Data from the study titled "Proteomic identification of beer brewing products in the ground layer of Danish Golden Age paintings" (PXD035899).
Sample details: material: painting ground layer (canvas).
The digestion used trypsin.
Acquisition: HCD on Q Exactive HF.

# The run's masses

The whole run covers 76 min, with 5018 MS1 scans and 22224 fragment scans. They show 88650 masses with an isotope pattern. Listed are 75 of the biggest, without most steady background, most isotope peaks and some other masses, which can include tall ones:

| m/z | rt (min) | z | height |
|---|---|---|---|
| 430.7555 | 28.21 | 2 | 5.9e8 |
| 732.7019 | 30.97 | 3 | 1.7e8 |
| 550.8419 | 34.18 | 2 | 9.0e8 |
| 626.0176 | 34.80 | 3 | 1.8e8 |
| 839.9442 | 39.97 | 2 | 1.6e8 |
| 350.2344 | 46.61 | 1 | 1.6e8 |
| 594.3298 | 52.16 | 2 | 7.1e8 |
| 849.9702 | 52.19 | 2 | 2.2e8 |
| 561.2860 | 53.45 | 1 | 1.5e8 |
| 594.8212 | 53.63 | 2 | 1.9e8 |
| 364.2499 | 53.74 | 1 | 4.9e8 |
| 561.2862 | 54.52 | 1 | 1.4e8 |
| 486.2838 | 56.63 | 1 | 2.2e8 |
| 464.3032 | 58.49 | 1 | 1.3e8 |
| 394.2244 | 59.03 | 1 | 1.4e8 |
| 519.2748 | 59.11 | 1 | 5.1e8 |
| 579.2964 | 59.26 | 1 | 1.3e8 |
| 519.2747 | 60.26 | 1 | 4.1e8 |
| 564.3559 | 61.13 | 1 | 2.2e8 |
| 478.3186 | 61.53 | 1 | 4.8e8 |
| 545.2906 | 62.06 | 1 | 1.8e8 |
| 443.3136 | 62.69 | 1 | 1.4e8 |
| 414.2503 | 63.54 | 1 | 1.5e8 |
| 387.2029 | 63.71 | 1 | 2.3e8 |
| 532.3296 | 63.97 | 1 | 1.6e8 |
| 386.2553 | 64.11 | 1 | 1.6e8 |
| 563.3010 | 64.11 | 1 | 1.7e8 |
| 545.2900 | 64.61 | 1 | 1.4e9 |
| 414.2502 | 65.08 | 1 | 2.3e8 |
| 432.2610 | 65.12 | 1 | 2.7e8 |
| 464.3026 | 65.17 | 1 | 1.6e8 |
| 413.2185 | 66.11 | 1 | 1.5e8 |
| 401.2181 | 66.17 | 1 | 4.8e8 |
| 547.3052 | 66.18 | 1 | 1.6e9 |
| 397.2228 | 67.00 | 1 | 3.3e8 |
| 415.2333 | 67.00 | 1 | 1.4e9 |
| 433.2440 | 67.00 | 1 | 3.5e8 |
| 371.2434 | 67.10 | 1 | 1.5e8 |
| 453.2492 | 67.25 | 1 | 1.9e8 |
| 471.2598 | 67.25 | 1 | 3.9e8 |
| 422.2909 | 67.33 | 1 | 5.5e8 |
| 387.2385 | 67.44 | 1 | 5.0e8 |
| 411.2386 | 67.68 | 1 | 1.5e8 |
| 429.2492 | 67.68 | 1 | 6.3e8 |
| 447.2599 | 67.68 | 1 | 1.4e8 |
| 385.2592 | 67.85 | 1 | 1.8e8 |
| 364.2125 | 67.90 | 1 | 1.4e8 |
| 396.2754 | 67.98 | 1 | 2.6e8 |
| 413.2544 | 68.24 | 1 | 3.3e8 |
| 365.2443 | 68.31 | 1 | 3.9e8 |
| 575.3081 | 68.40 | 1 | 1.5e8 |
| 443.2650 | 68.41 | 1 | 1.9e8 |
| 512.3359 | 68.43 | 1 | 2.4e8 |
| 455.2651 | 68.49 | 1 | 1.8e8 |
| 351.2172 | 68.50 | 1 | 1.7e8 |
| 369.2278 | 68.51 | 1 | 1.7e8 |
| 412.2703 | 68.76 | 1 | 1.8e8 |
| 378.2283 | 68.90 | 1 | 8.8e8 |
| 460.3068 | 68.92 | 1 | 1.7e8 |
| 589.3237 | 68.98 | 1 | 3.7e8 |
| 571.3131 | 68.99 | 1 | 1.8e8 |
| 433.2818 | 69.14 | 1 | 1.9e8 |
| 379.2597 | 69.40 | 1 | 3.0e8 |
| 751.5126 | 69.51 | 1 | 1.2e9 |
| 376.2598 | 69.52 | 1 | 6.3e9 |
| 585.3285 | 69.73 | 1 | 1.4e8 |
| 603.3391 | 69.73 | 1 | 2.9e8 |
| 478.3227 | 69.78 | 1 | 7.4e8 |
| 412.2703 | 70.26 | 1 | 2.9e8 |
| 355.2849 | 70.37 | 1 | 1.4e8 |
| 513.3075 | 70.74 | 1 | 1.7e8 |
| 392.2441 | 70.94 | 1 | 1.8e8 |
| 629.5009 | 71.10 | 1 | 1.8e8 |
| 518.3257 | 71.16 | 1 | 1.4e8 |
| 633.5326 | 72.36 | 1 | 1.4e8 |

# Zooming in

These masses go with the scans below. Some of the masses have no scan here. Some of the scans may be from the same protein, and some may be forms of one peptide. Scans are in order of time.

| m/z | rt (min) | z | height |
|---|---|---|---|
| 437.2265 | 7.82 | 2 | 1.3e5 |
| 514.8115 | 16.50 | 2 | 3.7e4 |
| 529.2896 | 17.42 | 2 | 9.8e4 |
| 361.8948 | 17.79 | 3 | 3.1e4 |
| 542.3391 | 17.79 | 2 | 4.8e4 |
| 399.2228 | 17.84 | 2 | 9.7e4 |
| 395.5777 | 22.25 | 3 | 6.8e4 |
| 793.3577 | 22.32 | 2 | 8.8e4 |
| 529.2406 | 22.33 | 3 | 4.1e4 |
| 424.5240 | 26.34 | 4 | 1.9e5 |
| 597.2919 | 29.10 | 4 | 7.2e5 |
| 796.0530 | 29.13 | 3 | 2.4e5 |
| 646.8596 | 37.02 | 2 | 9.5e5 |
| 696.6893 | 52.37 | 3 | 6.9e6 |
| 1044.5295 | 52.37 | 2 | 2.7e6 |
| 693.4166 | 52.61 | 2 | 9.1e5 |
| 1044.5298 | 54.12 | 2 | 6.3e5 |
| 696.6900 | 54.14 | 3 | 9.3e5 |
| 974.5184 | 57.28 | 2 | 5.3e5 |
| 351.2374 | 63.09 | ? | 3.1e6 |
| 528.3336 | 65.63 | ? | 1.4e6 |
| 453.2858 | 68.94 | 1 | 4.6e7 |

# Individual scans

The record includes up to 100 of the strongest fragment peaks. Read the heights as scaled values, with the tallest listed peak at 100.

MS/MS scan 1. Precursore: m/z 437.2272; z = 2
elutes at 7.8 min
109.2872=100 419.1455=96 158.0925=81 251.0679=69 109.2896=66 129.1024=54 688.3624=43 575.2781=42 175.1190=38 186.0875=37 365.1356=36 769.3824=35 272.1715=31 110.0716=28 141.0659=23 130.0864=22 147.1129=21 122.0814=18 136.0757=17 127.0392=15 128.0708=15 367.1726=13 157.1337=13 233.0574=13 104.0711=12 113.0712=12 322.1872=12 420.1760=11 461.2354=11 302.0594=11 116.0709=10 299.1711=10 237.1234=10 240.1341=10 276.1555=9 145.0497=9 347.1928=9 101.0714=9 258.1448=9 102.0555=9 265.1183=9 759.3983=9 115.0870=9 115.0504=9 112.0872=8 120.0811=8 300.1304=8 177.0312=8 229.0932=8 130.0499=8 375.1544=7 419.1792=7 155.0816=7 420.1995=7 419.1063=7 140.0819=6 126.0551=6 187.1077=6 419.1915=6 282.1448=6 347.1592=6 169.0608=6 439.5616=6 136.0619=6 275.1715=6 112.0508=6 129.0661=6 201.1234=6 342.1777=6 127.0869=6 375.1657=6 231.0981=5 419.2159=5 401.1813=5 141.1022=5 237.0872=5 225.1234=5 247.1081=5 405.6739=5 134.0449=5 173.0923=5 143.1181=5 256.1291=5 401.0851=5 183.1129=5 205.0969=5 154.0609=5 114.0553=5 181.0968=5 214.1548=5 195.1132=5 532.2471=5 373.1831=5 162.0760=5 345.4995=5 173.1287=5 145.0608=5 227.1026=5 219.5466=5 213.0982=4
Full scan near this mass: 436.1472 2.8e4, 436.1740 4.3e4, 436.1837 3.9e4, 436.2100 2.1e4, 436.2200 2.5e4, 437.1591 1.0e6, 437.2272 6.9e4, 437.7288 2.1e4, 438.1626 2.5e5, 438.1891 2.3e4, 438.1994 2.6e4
Peptide: NAINNAEK (prob. 99%)
Source protein: Small ribosomal subunit protein uS8A (RPS22A, P0C0W1, Saccharomyces cerevisiae) (or a close relative)
Fragment annotation: y1 = 147.1129 | y2 = 276.1555 | y3 = 347.1928 | y4 = 461.2354 | y5 = 575.2781 | y6 = 688.3624 | y7 = 759.3983 | b2 = 186.0875 | b3 = 299.1711 | y1-H2O = 129.1024 | y1-NH3 = 130.0864 | y2-H2O = 258.1448 | b2-NH3 = 169.0608 | b3-NH3 = 282.1448 | a2 = 158.0925 | internal NNA = 300.1304 | internal INN = 342.1777 | imm. E = 102.0555

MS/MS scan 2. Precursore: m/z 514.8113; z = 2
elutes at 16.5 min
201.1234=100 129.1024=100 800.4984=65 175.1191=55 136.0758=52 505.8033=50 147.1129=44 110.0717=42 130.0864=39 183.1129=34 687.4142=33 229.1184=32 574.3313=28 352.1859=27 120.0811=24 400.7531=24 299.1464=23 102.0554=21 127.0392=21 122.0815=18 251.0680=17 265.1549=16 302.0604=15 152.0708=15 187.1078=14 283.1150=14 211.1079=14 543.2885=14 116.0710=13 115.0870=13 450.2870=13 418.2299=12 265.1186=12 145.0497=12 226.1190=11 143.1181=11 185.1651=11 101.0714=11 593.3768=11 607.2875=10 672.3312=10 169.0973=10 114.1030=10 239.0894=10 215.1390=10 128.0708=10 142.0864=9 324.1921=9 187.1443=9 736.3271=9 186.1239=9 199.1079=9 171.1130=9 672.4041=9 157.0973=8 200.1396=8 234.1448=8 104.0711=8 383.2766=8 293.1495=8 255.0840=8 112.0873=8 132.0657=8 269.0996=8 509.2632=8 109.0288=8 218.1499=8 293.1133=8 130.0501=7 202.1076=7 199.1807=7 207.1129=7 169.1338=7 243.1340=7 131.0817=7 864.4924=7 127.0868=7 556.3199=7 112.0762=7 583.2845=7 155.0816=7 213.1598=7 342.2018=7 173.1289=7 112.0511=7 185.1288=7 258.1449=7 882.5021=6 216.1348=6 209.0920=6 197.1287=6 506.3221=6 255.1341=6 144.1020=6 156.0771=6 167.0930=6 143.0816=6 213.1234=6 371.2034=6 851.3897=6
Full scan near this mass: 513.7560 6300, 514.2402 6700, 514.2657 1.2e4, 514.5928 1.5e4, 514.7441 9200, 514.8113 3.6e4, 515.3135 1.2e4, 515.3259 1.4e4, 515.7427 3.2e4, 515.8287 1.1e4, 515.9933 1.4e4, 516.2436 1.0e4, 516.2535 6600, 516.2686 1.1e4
Peptide: Q[Deamidated]VLIRPSSK (prob. 50%); alternatively Q[Deamidated]VLLRPSSK (prob. 50%)
I/L variants: identical fragment masses.
Source protein: Small ribosomal subunit protein uS8A (RPS22A, P0C0W1, Saccharomyces cerevisiae) (or a close relative)
Fragment annotation for the leading candidate: y1 = 147.1129 | y2 = 234.1448 | y4 = 418.2299 | y5 = 574.3313 | y6 = 687.4142 | y7 = 800.4984 | y7 2+ = 400.7531 | y8 2+ = 450.2870 | b2 = 229.1184 | b3 = 342.2018 | b8 = 882.5021 | y1-H2O = 129.1024 | y1-NH3 = 130.0864 | y2-H2O = 216.1348 | y5-H2O = 556.3199 | b2-H2O = 211.1079 | b3-H2O = 324.1921 | b5-H2O = 593.3768 | b8-H2O = 864.4924 | a1 = 102.0554 | a2 = 201.1234 | p-H2O 2+ = 505.8033 | internal LIR = 383.2766 | imm. R-NH3 = 112.0873

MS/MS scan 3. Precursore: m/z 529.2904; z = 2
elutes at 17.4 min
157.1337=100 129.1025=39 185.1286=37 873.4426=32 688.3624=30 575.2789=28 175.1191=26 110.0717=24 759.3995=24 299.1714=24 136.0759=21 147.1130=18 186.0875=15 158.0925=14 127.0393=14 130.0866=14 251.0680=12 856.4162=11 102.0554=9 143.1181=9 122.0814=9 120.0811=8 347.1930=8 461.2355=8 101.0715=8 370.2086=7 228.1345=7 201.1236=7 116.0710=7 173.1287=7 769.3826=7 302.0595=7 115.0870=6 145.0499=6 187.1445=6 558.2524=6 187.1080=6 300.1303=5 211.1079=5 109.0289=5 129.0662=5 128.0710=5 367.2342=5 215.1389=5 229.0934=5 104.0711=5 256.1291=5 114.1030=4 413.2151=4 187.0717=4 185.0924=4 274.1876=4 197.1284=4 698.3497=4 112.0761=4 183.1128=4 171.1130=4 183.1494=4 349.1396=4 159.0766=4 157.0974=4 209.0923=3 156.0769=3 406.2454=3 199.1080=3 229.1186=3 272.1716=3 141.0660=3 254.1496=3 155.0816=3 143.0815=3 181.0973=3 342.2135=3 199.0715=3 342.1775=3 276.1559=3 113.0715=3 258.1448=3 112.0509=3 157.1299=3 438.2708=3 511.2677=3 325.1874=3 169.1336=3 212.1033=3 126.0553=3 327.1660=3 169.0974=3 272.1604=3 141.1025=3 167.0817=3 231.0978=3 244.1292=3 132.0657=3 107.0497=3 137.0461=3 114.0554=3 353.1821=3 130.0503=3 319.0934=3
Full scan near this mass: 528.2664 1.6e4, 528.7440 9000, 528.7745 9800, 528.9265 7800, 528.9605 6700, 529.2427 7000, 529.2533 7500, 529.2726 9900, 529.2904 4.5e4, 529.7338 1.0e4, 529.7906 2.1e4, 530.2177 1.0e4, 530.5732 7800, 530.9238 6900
Relative to scan 1, the neutral mass is about 184.13 Da heavier. Shared peaks include that scan's y1, y2, y3, y4, y5, y6 and y7. Moved by the same mass: scan 1's b2 to 370.2086 (b4 here).
Peptide: ALNAINNAEK (prob. 99%)
Source protein: Small ribosomal subunit protein uS8A (RPS22A, P0C0W1, Saccharomyces cerevisiae) (or a close relative)
Fragment annotation: y1 = 147.1130 | y2 = 276.1559 | y3 = 347.1930 | y4 = 461.2355 | y5 = 575.2789 | y6 = 688.3624 | y7 = 759.3995 | y8 = 873.4426 | b2 = 185.1286 | b3 = 299.1714 | b4 = 370.2086 | y1-H2O = 129.1025 | y1-NH3 = 130.0866 | y2-H2O = 258.1448 | y5-NH3 = 558.2524 | y8-NH3 = 856.4162 | b4-NH3 = 353.1821 | a2 = 157.1337 | a4 = 342.2135 | internal NA-CO = 158.0925 | internal NA = 186.0875 | internal LN = 228.1345 | internal NN = 229.0934 | internal NNA = 300.1303 | internal INN = 342.1775 | internal NAIN = 413.2151 | imm. E = 102.0554

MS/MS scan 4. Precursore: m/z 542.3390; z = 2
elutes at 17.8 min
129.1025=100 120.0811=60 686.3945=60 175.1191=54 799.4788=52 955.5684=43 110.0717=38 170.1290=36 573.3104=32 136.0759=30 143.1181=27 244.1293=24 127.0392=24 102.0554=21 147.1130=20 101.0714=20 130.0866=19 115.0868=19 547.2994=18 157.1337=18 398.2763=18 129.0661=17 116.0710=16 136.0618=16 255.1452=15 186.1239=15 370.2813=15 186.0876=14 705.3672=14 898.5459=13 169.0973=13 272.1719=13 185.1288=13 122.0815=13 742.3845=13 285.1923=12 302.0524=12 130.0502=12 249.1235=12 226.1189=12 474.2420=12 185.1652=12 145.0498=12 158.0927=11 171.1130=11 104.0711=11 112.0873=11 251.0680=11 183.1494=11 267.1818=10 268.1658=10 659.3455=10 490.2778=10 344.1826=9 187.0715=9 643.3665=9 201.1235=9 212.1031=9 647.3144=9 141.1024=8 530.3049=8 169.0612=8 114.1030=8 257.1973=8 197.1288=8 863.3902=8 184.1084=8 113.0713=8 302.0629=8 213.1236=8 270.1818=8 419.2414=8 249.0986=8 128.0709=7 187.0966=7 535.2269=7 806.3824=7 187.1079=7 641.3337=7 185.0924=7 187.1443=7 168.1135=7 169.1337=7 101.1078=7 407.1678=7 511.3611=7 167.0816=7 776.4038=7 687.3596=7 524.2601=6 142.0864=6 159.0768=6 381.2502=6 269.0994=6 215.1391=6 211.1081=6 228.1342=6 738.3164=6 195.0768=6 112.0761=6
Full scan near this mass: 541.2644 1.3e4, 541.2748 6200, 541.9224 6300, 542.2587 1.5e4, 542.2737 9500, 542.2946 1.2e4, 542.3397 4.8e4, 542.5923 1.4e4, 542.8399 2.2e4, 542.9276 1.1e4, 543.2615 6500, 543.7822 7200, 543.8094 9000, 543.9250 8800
Peptide: KGVIIVNNAR (prob. 99%)
Source protein: Formate dehydrogenase, mitochondrial (Q9ZRI8, Hordeum vulgare)
Fragment annotation: y1 = 175.1191 | y4 = 474.2420 | y5 = 573.3104 | y6 = 686.3945 | y7 = 799.4788 | y8 = 898.5459 | y9 = 955.5684 | b2 = 186.1239 | b3 = 285.1923 | b4 = 398.2763 | b5 = 511.3611 | y1-NH3 = 158.0927 | b2-H2O = 168.1135 | b2-NH3 = 169.0973 | b3-H2O = 267.1818 | b3-NH3 = 268.1658 | b4-NH3 = 381.2502 | a1 = 101.1078 | a3 = 257.1973 | a4 = 370.2813 | internal GVI = 270.1818 | imm. R-NH3 = 112.0873

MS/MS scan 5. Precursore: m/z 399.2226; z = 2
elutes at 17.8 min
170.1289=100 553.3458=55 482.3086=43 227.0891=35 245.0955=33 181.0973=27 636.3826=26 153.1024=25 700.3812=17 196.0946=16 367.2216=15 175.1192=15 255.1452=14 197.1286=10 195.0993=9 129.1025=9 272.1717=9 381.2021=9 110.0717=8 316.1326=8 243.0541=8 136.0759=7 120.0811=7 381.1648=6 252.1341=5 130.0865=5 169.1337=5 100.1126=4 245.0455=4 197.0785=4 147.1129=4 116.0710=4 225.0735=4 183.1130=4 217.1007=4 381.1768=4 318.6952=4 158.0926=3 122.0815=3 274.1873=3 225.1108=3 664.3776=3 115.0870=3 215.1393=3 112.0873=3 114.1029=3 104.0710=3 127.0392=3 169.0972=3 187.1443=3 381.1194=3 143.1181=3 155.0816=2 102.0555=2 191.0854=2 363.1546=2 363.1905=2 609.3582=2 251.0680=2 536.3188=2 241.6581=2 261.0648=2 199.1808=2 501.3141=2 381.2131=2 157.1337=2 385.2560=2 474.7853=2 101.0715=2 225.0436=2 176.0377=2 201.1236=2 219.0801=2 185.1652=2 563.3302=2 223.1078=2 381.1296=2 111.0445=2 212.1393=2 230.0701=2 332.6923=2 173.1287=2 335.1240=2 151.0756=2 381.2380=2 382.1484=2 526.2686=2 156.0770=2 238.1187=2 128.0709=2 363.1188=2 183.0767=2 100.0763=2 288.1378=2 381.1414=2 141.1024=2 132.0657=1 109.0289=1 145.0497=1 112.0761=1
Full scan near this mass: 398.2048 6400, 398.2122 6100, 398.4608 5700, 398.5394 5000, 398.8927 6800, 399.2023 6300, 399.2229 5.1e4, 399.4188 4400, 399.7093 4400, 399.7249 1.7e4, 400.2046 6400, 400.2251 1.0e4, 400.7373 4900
Peptide: PM[Oxidation]APLPR (prob. 99%)
Source protein: Beta-amylase (BMY1, P16098, Hordeum vulgare)
Fragment annotation: y1 = 175.1192 | y2 = 272.1717 | y3 = 385.2560 | y4 = 482.3086 | y4 2+ = 241.6581 | y5 = 553.3458 | y6 = 700.3812 | b2 = 245.0955 | b3 = 316.1326 | b5 = 526.2686 | y1-NH3 = 158.0926 | y2-NH3 = 255.1452 | y5-NH3 = 536.3188 | y6-CH4SO = 636.3826 | b2-CH4SO = 181.0973 | b3-CH4SO = 252.1341 | a2 = 217.1007 | a3 = 288.1378 | p-CH4SO 2+ = 367.2216 | imm. R-NH3 = 112.0873

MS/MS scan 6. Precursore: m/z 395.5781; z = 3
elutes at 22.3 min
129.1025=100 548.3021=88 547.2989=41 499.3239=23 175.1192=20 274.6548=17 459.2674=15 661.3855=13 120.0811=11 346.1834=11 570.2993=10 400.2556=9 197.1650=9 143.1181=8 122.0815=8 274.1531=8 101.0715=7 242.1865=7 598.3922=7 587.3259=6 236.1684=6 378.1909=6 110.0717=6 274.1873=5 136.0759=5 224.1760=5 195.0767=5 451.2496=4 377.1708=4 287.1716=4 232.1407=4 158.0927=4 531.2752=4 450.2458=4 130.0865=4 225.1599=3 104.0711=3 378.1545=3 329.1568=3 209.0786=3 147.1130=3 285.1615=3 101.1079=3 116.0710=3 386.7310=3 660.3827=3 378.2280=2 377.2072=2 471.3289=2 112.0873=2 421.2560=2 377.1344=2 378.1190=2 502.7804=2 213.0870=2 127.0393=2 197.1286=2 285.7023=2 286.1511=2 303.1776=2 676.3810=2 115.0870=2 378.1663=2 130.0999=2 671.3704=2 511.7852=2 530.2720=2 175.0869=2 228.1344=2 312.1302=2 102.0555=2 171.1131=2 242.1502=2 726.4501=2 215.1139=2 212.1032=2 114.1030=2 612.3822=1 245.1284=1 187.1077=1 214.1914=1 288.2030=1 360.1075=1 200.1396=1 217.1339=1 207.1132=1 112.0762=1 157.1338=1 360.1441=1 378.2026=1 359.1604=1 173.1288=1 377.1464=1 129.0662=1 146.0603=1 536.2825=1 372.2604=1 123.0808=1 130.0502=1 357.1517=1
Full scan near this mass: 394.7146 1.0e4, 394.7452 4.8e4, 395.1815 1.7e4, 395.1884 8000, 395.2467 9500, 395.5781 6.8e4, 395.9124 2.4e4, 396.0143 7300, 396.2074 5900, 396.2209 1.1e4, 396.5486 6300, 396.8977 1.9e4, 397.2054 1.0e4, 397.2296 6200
Peptide: SGK[Methyl]IVVQLNGR (prob. 85%)
Source protein: Small ribosomal subunit protein uS8A (RPS22A, P0C0W1, Saccharomyces cerevisiae) (or a close relative)
Fragment annotation: y1 = 175.1192 | y2 = 232.1407 | y3 = 346.1834 | y4 = 459.2674 | y5 = 587.3259 | b3 = 287.1716 | b4 = 400.2556 | b5 = 499.3239 | b6 = 598.3922 | b7 = 726.4501 | y1-NH3 = 158.0927 | y2-NH3 = 215.1139 | y3-NH3 = 329.1568 | y5-NH3 = 570.2993 | a4 = 372.2604 | a5 = 471.3289 | imm. Q = 101.0715 | imm. R-NH3 = 112.0873

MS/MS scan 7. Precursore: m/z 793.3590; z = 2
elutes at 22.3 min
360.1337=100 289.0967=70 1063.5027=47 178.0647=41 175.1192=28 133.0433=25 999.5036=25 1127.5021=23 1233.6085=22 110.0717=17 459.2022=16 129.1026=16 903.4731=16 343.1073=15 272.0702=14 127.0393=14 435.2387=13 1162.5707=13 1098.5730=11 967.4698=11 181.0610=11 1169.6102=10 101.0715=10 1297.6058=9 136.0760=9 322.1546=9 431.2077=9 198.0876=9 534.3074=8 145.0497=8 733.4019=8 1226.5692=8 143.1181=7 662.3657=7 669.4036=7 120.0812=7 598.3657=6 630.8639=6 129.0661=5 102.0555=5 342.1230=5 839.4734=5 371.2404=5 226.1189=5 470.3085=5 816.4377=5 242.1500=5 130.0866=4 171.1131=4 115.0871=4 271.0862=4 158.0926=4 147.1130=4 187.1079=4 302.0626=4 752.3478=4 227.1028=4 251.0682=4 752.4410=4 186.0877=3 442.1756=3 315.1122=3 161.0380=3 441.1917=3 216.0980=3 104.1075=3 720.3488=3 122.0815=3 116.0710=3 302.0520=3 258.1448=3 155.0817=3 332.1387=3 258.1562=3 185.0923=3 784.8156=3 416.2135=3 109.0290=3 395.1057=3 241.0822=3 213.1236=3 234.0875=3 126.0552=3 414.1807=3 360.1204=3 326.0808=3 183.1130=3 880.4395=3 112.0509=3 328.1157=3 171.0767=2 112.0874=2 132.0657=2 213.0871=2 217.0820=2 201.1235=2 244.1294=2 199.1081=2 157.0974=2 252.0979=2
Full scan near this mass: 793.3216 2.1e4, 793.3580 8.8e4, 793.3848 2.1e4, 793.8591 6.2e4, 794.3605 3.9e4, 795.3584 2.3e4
Peptide: C[Carbamidomethyl]QAVC[Carbamidomethyl]SM[Oxidation]AQVIM[Oxidation]R (prob. 99%)
Source protein: Predicted protein (F2EGD5, Hordeum vulgare)
Fragment annotation: y1 = 175.1192 | y2 = 322.1546 | y3 = 435.2387 | y4 = 534.3074 | y5 = 662.3657 | y6 = 733.4019 | y7 = 880.4395 | y8 = 967.4698 | y9 = 1127.5021 | y10 = 1226.5692 | y11 = 1297.6058 | b2 = 289.0967 | b3 = 360.1337 | b4 = 459.2022 | y1-NH3 = 158.0926 | y2-CH4SO = 258.1562 | y3-CH4SO = 371.2404 | y4-CH4SO = 470.3085 | y5-CH4SO = 598.3657 | y6-CH4SO = 669.4036 | y7-CH4SO = 816.4377 | y8-CH4SO = 903.4731 | y9-CH4SO = 1063.5027 | y10-CH4SO = 1162.5707 | y11-CH4SO = 1233.6085 | b2-H2O = 271.0862 | b2-NH3 = 272.0702 | b3-H2O = 342.1230 | b3-NH3 = 343.1073 | b4-H2O = 441.1917 | b4-NH3 = 442.1756 | a1 = 133.0433 | a3 = 332.1387 | a4 = 431.2077 | internal AV-CO = 143.1181 | internal AV = 171.1131 | internal C[Carbamidomethyl]SM[Oxidation] = 395.1057 | imm. Q = 101.0715 | imm. R-NH3 = 112.0874

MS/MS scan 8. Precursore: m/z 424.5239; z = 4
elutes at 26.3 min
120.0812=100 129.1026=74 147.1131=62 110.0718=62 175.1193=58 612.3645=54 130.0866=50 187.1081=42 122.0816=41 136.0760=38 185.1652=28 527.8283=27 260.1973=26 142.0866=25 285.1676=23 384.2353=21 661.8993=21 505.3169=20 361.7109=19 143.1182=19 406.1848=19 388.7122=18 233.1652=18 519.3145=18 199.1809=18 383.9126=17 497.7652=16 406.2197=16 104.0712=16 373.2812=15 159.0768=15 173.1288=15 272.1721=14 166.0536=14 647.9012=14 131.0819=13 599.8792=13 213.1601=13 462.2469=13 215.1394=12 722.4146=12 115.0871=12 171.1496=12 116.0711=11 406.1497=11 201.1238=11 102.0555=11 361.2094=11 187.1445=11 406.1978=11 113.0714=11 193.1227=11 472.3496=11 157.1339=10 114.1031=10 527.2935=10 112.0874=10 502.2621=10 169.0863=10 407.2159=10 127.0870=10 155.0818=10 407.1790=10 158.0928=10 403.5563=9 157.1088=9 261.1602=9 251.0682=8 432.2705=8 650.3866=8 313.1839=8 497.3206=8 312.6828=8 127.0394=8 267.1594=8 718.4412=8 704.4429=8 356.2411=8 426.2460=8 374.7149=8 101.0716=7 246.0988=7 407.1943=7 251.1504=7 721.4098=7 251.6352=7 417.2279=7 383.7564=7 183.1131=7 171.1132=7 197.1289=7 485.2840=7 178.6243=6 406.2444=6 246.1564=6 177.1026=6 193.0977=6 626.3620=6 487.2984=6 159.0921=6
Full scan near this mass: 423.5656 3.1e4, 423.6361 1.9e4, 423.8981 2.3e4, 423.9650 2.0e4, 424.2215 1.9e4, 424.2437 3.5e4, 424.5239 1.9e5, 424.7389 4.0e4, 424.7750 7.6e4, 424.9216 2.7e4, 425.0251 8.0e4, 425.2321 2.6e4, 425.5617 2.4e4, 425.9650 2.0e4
Peptide: RQVLIRPSSK[Carboxymethyl]VIIK (prob. 35%); alternatively RQVLLRPSSK[Carboxymethyl]VIIK (prob. 35%)
I/L variants: identical fragment masses.
Source protein: Small ribosomal subunit protein uS8A (RPS22A, P0C0W1, Saccharomyces cerevisiae) (or a close relative), if the peptide is right
Fragment annotation for the leading candidate: y1 = 147.1131 | y2 = 260.1973 | y3 = 373.2812 | y3 2+ = 187.1445 | y4 = 472.3496 | y10 2+ = 599.8792 | b2 = 285.1676 | b3 = 384.2353 | b4 = 497.3206 | b6 2+ = 383.7564 | b9 2+ = 519.3145 | b10 2+ = 612.3645 | b11 2+ = 661.8993 | b12 2+ = 718.4412 | y1-H2O = 129.1026 | y1-NH3 = 130.0866 | b2-H2O = 267.1594 | a3 = 356.2411 | imm. Q = 101.0716 | imm. R-NH3 = 112.0874

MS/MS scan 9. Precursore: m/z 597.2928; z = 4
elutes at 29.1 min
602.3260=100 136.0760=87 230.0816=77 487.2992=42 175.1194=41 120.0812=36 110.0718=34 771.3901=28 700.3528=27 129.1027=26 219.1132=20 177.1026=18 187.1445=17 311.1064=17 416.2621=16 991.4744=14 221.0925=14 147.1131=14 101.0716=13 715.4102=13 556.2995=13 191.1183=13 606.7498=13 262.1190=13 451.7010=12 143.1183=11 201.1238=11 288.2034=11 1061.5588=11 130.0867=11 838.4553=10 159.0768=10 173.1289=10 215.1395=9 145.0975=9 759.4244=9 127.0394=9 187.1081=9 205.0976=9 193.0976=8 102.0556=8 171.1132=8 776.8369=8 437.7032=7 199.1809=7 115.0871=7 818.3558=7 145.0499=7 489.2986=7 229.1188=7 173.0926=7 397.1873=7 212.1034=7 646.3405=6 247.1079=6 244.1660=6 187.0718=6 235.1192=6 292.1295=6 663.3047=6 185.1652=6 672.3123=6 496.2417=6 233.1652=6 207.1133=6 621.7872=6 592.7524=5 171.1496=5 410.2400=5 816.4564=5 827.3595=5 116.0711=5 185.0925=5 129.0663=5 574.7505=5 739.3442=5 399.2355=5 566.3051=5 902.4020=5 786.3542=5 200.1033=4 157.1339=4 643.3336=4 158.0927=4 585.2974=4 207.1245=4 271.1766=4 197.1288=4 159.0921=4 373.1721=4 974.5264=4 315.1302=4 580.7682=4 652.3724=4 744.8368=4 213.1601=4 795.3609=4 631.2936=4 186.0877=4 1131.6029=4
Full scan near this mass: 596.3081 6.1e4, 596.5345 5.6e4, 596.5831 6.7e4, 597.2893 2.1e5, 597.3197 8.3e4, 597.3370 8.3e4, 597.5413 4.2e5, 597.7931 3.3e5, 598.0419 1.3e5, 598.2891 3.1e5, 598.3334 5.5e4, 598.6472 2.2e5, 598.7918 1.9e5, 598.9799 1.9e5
Peptide: YM[Oxidation]PNHAM[Oxidation]TPHISGTTIDAQLR (prob. 98%)
Source protein: Formate dehydrogenase, mitochondrial (Q9ZRI8, Hordeum vulgare)
Fragment annotation: y1 = 175.1194 | y2 = 288.2034 | y3 = 416.2621 | y4 = 487.2992 | y5 = 602.3260 | y6 = 715.4102 | y7 = 816.4564 | y9 = 974.5264 | y10 = 1061.5588 | b2 = 311.1064 | b10 2+ = 606.7498 | y1-NH3 = 158.0927 | y2-NH3 = 271.1766 | y3-NH3 = 399.2355 | y5-NH3 = 585.2974 | b2-CH4SO = 247.1079 | b14-H2O 2+ = 776.8369 | b15-H2O 2+ = 827.3595 | internal DAQ = 315.1302 | imm. Q = 101.0716 | imm. H = 110.0718 | imm. Y = 136.0760

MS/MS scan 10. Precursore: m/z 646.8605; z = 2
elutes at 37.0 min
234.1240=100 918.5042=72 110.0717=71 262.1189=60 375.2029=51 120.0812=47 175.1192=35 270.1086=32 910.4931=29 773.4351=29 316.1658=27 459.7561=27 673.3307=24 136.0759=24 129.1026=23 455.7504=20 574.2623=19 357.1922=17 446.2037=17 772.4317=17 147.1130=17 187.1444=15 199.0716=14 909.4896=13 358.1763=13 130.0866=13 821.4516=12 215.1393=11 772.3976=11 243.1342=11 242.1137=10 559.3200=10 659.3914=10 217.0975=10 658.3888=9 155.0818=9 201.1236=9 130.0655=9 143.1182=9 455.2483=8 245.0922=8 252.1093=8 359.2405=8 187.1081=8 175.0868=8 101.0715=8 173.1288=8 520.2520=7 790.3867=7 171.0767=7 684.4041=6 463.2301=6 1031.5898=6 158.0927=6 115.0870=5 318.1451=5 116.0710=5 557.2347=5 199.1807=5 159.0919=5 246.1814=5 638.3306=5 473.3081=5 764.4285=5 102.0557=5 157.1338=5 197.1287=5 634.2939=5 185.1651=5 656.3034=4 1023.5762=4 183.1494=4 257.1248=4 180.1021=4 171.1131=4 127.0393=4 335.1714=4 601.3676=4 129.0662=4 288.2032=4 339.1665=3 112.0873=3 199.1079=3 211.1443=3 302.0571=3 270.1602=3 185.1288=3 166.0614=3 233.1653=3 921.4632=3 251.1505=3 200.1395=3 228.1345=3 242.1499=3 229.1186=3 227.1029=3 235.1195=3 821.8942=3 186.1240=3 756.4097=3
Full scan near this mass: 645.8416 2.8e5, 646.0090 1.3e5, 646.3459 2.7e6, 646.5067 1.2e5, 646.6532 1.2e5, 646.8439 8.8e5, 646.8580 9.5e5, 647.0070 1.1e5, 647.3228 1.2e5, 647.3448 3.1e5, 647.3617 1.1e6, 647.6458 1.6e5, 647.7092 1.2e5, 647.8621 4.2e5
Peptide: NFLPGYQQVVK (prob. 99%)
Source protein: Formate dehydrogenase, mitochondrial (Q9ZRI8, Hordeum vulgare)
Fragment annotation: y1 = 147.1130 | y2 = 246.1814 | y4 = 473.3081 | y5 = 601.3676 | y6 = 764.4285 | y7 = 821.4516 | y8 = 918.5042 | y8 2+ = 459.7561 | y9 = 1031.5898 | b2 = 262.1189 | b3 = 375.2029 | y1-H2O = 129.1026 | y1-NH3 = 130.0866 | b2-NH3 = 245.0922 | b3-H2O = 357.1922 | b3-NH3 = 358.1763 | a2 = 234.1240 | internal PGY = 318.1451 | internal PGYQ = 446.2037 | internal PGYQQ = 574.2623 | internal PGYQQV = 673.3307 | imm. Q = 101.0715 | imm. F = 120.0812 | imm. Y = 136.0759

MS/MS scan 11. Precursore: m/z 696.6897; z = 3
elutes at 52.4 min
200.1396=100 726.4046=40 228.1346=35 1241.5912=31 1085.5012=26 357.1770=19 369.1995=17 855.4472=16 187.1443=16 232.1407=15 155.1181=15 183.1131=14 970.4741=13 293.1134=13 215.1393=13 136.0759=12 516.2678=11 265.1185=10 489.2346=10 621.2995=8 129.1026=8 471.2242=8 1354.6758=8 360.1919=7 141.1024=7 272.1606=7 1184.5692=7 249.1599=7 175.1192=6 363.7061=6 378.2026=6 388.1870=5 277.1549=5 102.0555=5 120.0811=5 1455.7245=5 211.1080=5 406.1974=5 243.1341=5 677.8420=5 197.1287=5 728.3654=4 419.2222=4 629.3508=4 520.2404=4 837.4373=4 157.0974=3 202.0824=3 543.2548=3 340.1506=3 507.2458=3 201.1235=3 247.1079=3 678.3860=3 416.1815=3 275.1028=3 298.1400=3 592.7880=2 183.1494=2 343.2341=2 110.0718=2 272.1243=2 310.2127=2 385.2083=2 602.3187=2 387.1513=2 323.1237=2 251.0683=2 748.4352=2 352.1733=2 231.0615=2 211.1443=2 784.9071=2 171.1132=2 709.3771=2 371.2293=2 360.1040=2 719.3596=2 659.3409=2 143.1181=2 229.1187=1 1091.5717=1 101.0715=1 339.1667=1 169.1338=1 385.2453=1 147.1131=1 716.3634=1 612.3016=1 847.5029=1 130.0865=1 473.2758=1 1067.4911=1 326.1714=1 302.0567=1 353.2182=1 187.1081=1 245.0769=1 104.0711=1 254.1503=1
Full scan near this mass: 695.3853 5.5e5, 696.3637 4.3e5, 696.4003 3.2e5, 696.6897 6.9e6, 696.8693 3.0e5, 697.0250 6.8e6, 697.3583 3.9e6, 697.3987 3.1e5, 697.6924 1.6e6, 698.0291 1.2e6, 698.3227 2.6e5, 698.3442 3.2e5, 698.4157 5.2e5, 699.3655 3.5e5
Peptide: NIEYLTLGVDN[Deamidated]Q[Deamidated]PLFHGR (prob. 99%)
Source protein: Beta-amylase (BMY1, P16098, Hordeum vulgare)
Fragment annotation: y1 = 175.1192 | y2 = 232.1407 | y3 = 369.1995 | y4 = 516.2678 | y5 = 629.3508 | y6 = 726.4046 | y6 2+ = 363.7061 | y7 = 855.4472 | y8 = 970.4741 | y9 = 1085.5012 | y9 2+ = 543.2548 | y10 = 1184.5692 | y10 2+ = 592.7880 | y11 = 1241.5912 | y11 2+ = 621.2995 | y12 = 1354.6758 | y12 2+ = 677.8420 | y13 = 1455.7245 | y13 2+ = 728.3654 | y14 2+ = 784.9071 | b2 = 228.1346 | b3 = 357.1770 | b4 = 520.2404 | y3-NH3 = 352.1733 | y6-NH3 = 709.3771 | y9-H2O = 1067.4911 | y13-H2O 2+ = 719.3596 | b2-NH3 = 211.1080 | b3-H2O = 339.1667 | b3-NH3 = 340.1506 | b6-H2O = 716.3634 | a2 = 200.1396 | internal GV-CO = 129.1026 | internal LG-CO = 143.1181 | internal GV = 157.0974 | internal LG = 171.1132 | internal PL-CO = 183.1494 | internal LT-CO = 187.1443 | internal LT-H2O = 197.1287 | internal PL = 211.1443 | internal LT = 215.1393 | internal DN[Deamidated] = 231.0615 | internal IE = 243.1341 | internal N[Deamidated]Q[Deamidated] = 245.0769 | internal YL-CO = 249.1599 | internal TLG-H2O = 254.1503 | internal EY-CO = 265.1185 | internal GVD = 272.1243 | internal TLG = 272.1606 | internal EY-H2O = 275.1028 | internal YL = 277.1549 | internal EY = 293.1134 | internal DN[Deamidated]Q[Deamidated] = 360.1040 | internal YLT-H2O = 360.1919 | internal TLGV = 371.2293 | internal YLT = 378.2026 | internal LGVD = 385.2083 | internal LTLG = 385.2453 | internal GVDN[Deamidated] = 387.1513 | internal IEY-H2O = 388.1870 | internal IEY = 406.1974 | internal EYLT = 507.2458 | imm. E = 102.0555 | imm. H = 110.0718 | imm. F = 120.0811 | imm. Y = 136.0759

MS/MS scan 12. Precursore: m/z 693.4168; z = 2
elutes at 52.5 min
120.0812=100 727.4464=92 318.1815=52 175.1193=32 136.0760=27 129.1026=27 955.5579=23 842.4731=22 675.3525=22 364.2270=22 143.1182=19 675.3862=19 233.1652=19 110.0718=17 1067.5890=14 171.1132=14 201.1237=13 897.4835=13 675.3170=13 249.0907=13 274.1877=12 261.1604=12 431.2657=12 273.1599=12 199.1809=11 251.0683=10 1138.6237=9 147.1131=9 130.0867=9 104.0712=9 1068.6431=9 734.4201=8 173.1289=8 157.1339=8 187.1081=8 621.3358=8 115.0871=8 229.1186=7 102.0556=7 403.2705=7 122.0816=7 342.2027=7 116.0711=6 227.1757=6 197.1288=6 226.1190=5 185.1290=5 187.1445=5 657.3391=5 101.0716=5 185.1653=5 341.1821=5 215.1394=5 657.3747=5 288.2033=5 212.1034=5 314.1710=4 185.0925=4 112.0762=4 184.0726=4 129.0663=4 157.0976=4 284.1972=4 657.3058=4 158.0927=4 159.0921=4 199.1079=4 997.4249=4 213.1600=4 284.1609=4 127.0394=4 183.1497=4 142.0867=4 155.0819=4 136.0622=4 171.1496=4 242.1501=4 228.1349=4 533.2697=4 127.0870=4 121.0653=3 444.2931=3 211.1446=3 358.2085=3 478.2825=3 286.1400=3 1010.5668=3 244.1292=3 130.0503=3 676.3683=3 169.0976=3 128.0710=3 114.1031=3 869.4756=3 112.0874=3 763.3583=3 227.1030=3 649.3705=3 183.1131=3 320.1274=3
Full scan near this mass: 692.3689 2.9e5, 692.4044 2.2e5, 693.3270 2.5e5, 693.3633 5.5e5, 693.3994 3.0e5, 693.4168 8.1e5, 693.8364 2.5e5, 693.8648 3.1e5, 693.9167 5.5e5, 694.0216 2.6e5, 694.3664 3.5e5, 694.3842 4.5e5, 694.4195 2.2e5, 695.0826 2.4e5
Peptide: GLFIIDPK[Carboxymethyl]GVIR (prob. 75%)
Source protein: Peroxiredoxin TSA1 (TSA1, P34760, Saccharomyces cerevisiae), if the peptide is right
Fragment annotation: y1 = 175.1193 | y2 = 288.2033 | y4 = 444.2931 | y6 = 727.4464 | y6 2+ = 364.2270 | y7 = 842.4731 | y8 = 955.5579 | y8 2+ = 478.2825 | y9 = 1068.6431 | b2 = 171.1132 | b3 = 318.1815 | b4 = 431.2657 | y1-NH3 = 158.0927 | a2 = 143.1182 | a4 = 403.2705 | internal GV-CO = 129.1026 | internal GV = 157.0976 | internal VI-CO = 185.1653 | internal II-CO = 199.1809 | internal ID-CO = 201.1237 | internal VI = 213.1600 | internal II = 227.1757 | internal ID = 229.1186 | internal LF-CO = 233.1652 | internal K[Carboxymethyl]G = 244.1292 | internal LF = 261.1604 | internal PK[Carboxymethyl] = 284.1609 | internal PK[Carboxymethyl]G = 341.1821 | internal IID = 342.2027 | imm. R-NH3 = 112.0874 | imm. F = 120.0812

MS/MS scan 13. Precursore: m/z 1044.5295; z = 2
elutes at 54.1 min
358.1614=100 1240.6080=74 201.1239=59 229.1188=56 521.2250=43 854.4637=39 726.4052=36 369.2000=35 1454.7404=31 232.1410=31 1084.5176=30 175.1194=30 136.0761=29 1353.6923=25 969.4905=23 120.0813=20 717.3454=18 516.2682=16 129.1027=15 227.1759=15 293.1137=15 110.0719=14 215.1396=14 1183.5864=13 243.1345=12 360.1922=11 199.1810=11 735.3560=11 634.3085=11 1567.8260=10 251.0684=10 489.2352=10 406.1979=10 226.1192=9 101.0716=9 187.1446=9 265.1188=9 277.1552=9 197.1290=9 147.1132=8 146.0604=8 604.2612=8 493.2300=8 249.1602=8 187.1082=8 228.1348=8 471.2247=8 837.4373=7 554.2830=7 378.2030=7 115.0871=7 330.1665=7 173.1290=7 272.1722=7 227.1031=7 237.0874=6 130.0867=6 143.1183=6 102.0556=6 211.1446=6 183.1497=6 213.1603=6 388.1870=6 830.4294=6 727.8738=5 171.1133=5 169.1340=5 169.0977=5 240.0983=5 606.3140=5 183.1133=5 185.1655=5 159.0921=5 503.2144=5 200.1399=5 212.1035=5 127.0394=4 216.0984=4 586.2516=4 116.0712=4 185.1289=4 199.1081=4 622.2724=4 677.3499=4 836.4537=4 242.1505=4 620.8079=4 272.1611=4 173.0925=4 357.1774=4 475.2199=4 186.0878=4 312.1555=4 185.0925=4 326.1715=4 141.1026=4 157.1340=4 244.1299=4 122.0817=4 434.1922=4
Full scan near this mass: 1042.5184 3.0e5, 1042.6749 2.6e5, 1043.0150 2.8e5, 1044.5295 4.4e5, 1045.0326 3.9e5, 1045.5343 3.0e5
The same neutral mass as scan 11, in a different charge state, but 2 min later. A modification may sit on another residue here, which would move the fragments between the two sites. Shared peaks include that scan's y1, y2, y3, y4 and y6.
Peptide: N[Deamidated]IEYLTLGVDN[Deamidated]QPLFHGR (prob. 98%)
Source protein: Beta-amylase (BMY1, P16098, Hordeum vulgare)
Fragment annotation: y1 = 175.1194 | y2 = 232.1410 | y3 = 369.2000 | y4 = 516.2682 | y6 = 726.4052 | y7 = 854.4637 | y8 = 969.4905 | y9 = 1084.5176 | y10 = 1183.5864 | y11 = 1240.6080 | y11 2+ = 620.8079 | y12 = 1353.6923 | y12 2+ = 677.3499 | y13 = 1454.7404 | y13 2+ = 727.8738 | y14 = 1567.8260 | b2 = 229.1188 | b3 = 358.1614 | b4 = 521.2250 | b5 = 634.3085 | b6 = 735.3560 | y7-NH3 = 837.4373 | b4-H2O = 503.2144 | b6-H2O = 717.3454 | b7-H2O = 830.4294 | a2 = 201.1239 | a3 = 330.1665 | a4 = 493.2300 | a5 = 606.3140 | internal LG-CO = 143.1183 | internal LG = 171.1133 | internal PL-CO = 183.1497 | internal LT-CO = 187.1446 | internal LT-H2O = 197.1290 | internal PL = 211.1446 | internal LT = 215.1396 | internal QP = 226.1192 | internal IE = 243.1345 | internal YL-CO = 249.1602 | internal EY-CO = 265.1188 | internal TLG = 272.1611 | internal YL = 277.1552 | internal EY = 293.1137 | internal YLT-H2O = 360.1922 | internal YLT = 378.2030 | internal IEY-H2O = 388.1870 | internal IEY = 406.1979 | imm. Q = 101.0716 | imm. E = 102.0556 | imm. H = 110.0719 | imm. F = 120.0813 | imm. Y = 136.0761

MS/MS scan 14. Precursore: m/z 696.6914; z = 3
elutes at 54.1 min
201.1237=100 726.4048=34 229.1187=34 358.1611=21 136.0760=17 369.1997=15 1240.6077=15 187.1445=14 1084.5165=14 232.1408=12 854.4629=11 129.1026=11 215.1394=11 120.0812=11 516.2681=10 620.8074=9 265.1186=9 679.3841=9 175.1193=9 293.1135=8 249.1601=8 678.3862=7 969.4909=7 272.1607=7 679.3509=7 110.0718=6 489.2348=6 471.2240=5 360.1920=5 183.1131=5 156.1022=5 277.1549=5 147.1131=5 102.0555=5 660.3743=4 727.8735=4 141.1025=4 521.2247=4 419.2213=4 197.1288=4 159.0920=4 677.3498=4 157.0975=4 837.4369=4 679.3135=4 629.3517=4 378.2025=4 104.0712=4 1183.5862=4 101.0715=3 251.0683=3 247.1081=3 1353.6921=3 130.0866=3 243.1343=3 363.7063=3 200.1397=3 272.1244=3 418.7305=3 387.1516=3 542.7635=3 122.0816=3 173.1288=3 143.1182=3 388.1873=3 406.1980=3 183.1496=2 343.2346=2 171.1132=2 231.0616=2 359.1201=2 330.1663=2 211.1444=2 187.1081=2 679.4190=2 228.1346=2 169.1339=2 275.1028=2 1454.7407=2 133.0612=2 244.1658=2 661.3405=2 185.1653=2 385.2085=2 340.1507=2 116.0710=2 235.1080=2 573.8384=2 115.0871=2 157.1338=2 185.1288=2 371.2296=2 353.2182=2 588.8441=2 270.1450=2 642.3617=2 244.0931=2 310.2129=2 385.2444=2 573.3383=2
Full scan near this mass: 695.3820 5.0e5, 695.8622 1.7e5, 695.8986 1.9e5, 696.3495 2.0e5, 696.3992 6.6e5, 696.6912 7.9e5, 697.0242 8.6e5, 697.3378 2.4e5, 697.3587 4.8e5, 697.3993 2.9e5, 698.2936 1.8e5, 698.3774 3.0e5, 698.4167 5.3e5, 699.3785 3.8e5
Same precursor as scan 11, but 2 min later. A modification may sit on another residue here, which would move the fragments between the two sites. Recurring here: scan 11's y1, y2, y3, y4, y5, y6 and y6 2+.
Peptide: N[Deamidated]IEYLTLGVDN[Deamidated]QPLFHGR (prob. 95%)
Source protein: Beta-amylase (BMY1, P16098, Hordeum vulgare)
Fragment annotation: y1 = 175.1193 | y2 = 232.1408 | y3 = 369.1997 | y4 = 516.2681 | y5 = 629.3517 | y6 = 726.4048 | y6 2+ = 363.7063 | y7 = 854.4629 | y8 = 969.4909 | y9 = 1084.5165 | y9 2+ = 542.7635 | y10 = 1183.5862 | y11 = 1240.6077 | y11 2+ = 620.8074 | y12 = 1353.6921 | y12 2+ = 677.3498 | y13 = 1454.7407 | y13 2+ = 727.8735 | b2 = 229.1187 | b3 = 358.1611 | b4 = 521.2247 | y7-NH3 = 837.4369 | y7-NH3 2+ = 419.2213 | b3-H2O = 340.1507 | a2 = 201.1237 | a3 = 330.1663 | internal GV-CO = 129.1026 | internal LG-CO = 143.1182 | internal GV = 157.0975 | internal LG = 171.1132 | internal PL-CO = 183.1496 | internal LT-CO = 187.1445 | internal LT-H2O = 197.1288 | internal PL = 211.1444 | internal LT = 215.1394 | internal DN[Deamidated] = 231.0616 | internal IE = 243.1343 | internal N[Deamidated]Q = 244.0931 | internal YL-CO = 249.1601 | internal EY-CO = 265.1186 | internal GVD = 272.1244 | internal TLG = 272.1607 | internal EY-H2O = 275.1028 | internal YL = 277.1549 | internal EY = 293.1135 | internal DN[Deamidated]Q = 359.1201 | internal YLT-H2O = 360.1920 | internal TLGV = 371.2296 | internal YLT = 378.2025 | internal LGVD = 385.2085 | internal LTLG = 385.2444 | internal GVDN[Deamidated] = 387.1516 | internal IEY-H2O = 388.1873 | internal IEY = 406.1980 | imm. Q = 101.0715 | imm. E = 102.0555 | imm. H = 110.0718 | imm. F = 120.0812 | imm. Y = 136.0760

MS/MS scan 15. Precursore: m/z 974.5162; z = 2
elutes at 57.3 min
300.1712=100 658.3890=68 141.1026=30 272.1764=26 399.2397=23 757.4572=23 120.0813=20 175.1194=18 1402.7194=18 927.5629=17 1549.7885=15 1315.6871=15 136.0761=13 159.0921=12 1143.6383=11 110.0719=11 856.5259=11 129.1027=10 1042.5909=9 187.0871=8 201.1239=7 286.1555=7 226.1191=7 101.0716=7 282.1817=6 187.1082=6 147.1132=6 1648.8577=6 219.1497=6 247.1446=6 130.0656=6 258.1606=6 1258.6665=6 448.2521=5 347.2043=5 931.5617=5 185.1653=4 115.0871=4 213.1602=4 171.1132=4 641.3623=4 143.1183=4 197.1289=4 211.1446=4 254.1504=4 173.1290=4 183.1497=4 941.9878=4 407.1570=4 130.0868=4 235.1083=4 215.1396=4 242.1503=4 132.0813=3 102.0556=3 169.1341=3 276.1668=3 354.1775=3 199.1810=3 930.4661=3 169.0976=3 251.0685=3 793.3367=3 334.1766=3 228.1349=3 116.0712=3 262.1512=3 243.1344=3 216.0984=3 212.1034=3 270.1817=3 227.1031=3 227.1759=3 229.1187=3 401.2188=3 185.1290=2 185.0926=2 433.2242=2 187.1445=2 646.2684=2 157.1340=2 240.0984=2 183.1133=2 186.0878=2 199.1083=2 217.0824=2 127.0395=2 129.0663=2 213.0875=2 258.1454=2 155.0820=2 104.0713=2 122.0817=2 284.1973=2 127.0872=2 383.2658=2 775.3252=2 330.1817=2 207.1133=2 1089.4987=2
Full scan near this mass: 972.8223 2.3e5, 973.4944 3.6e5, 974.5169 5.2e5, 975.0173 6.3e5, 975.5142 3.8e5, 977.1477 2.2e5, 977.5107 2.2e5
Peptide: IWVFSGDTDAVVPLTATR (prob. 50%); alternatively IWVFSGDTDAVVPITATR (prob. 50%)
I/L variants: identical fragment masses.
Source protein: Serine carboxypeptidase 2 (CBP2, P08819, Triticum aestivum)
Fragment annotation for the leading candidate: y1 = 175.1194 | y2 = 276.1668 | y3 = 347.2043 | y4 = 448.2521 | y6 = 658.3890 | y7 = 757.4572 | y8 = 856.5259 | y9 = 927.5629 | y10 = 1042.5909 | y11 = 1143.6383 | y12 = 1258.6665 | y13 = 1315.6871 | y14 = 1402.7194 | y15 = 1549.7885 | y16 = 1648.8577 | b2 = 300.1712 | b3 = 399.2397 | y3-NH3 = 330.1817 | y6-NH3 = 641.3623 | a2 = 272.1764 | internal AV-CO = 143.1183 | internal VP-CO = 169.1341 | internal AV = 171.1132 | internal PL-CO = 183.1497 | internal LT-CO = 187.1445 | internal VP = 197.1289 | internal FS-CO = 207.1133 | internal PL = 211.1446 | internal LT = 215.1396 | internal DT = 217.0824 | internal VF-CO = 219.1497 | internal FS = 235.1083 | internal VF = 247.1446 | internal WV-CO = 258.1606 | internal AVV = 270.1817 | internal WV = 286.1555 | internal VFS = 334.1766 | internal FSGD = 407.1570 | internal WVF = 433.2242 | imm. F = 120.0813 | imm. W = 159.0921

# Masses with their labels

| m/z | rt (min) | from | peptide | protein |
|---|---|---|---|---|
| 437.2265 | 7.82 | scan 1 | NAINNAEK | RPS22A (or a close relative) |
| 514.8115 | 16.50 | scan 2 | Q[Deamidated]VLIRPSSK (I or L uncertain) | RPS22A (or a close relative) |
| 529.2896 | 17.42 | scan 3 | ALNAINNAEK | RPS22A (or a close relative) |
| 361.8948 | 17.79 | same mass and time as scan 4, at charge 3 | KGVIIVNNAR | Formate dehydrogenase, mitochondrial (Q9ZRI8) |
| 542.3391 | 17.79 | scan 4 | KGVIIVNNAR | Formate dehydrogenase, mitochondrial (Q9ZRI8) |
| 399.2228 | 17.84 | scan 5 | PM[Oxidation]APLPR | BMY1 |
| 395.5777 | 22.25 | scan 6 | SGK[Methyl]IVVQLNGR | RPS22A (or a close relative) |
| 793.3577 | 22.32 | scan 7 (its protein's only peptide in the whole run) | C[Carbamidomethyl]QAVC[Carbamidomethyl]SM[Oxidation]AQVIM[Oxidation]R | Predicted protein (F2EGD5) (rests on one peptide) |
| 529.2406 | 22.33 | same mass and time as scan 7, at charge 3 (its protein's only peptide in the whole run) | C[Carbamidomethyl]QAVC[Carbamidomethyl]SM[Oxidation]AQVIM[Oxidation]R | Predicted protein (F2EGD5) (rests on one peptide) |
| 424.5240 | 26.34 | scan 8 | RQVLIRPSSK[Carboxymethyl]VIIK (only a guess) | RPS22A (or a close relative), if the peptide is right |
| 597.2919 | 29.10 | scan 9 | YM[Oxidation]PNHAM[Oxidation]TPHISGTTIDAQLR | Formate dehydrogenase, mitochondrial (Q9ZRI8) |
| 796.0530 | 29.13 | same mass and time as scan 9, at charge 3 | YM[Oxidation]PNHAM[Oxidation]TPHISGTTIDAQLR | Formate dehydrogenase, mitochondrial (Q9ZRI8) |
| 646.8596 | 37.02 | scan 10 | NFLPGYQQVVK | Formate dehydrogenase, mitochondrial (Q9ZRI8) |
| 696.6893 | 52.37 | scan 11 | NIEYLTLGVDN[Deamidated]Q[Deamidated]PLFHGR | BMY1 |
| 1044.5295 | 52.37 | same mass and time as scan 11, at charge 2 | NIEYLTLGVDN[Deamidated]Q[Deamidated]PLFHGR | BMY1 |
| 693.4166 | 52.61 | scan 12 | GLFIIDPK[Carboxymethyl]GVIR (uncertain) | TSA1, if the peptide is right |
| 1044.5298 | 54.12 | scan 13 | N[Deamidated]IEYLTLGVDN[Deamidated]QPLFHGR | BMY1 |
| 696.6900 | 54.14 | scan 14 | N[Deamidated]IEYLTLGVDN[Deamidated]QPLFHGR | BMY1 |
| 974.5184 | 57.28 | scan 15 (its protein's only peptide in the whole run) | IWVFSGDTDAVVPLTATR (I or L uncertain) | CBP2 (rests on one peptide) |
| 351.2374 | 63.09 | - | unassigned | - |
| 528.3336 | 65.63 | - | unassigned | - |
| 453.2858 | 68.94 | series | probably an ethoxylated polymer, in a series with steps of C2H4O | - |

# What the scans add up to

- Scans 1, 2, 3 and 6: 4 peptides of Small ribosomal subunit protein uS8A (RPS22A, P0C0W1, Saccharomyces cerevisiae). These scans cover residues 10-19, 24-32 and 58-68 of its 130 residues. Each could also come from a close relative. Scan 8 may belong here too.
- Scans 4, 9 and 10: 3 peptides of Formate dehydrogenase, mitochondrial (Q9ZRI8, Hordeum vulgare). These scans cover residues 163-173, 274-283 and 322-342 of its 377 residues.
- Scans 5, 11, 13 and 14: 2 peptides of Beta-amylase (BMY1, P16098, Hordeum vulgare). These scans cover residues 129-146 and 451-457 of its 535 residues.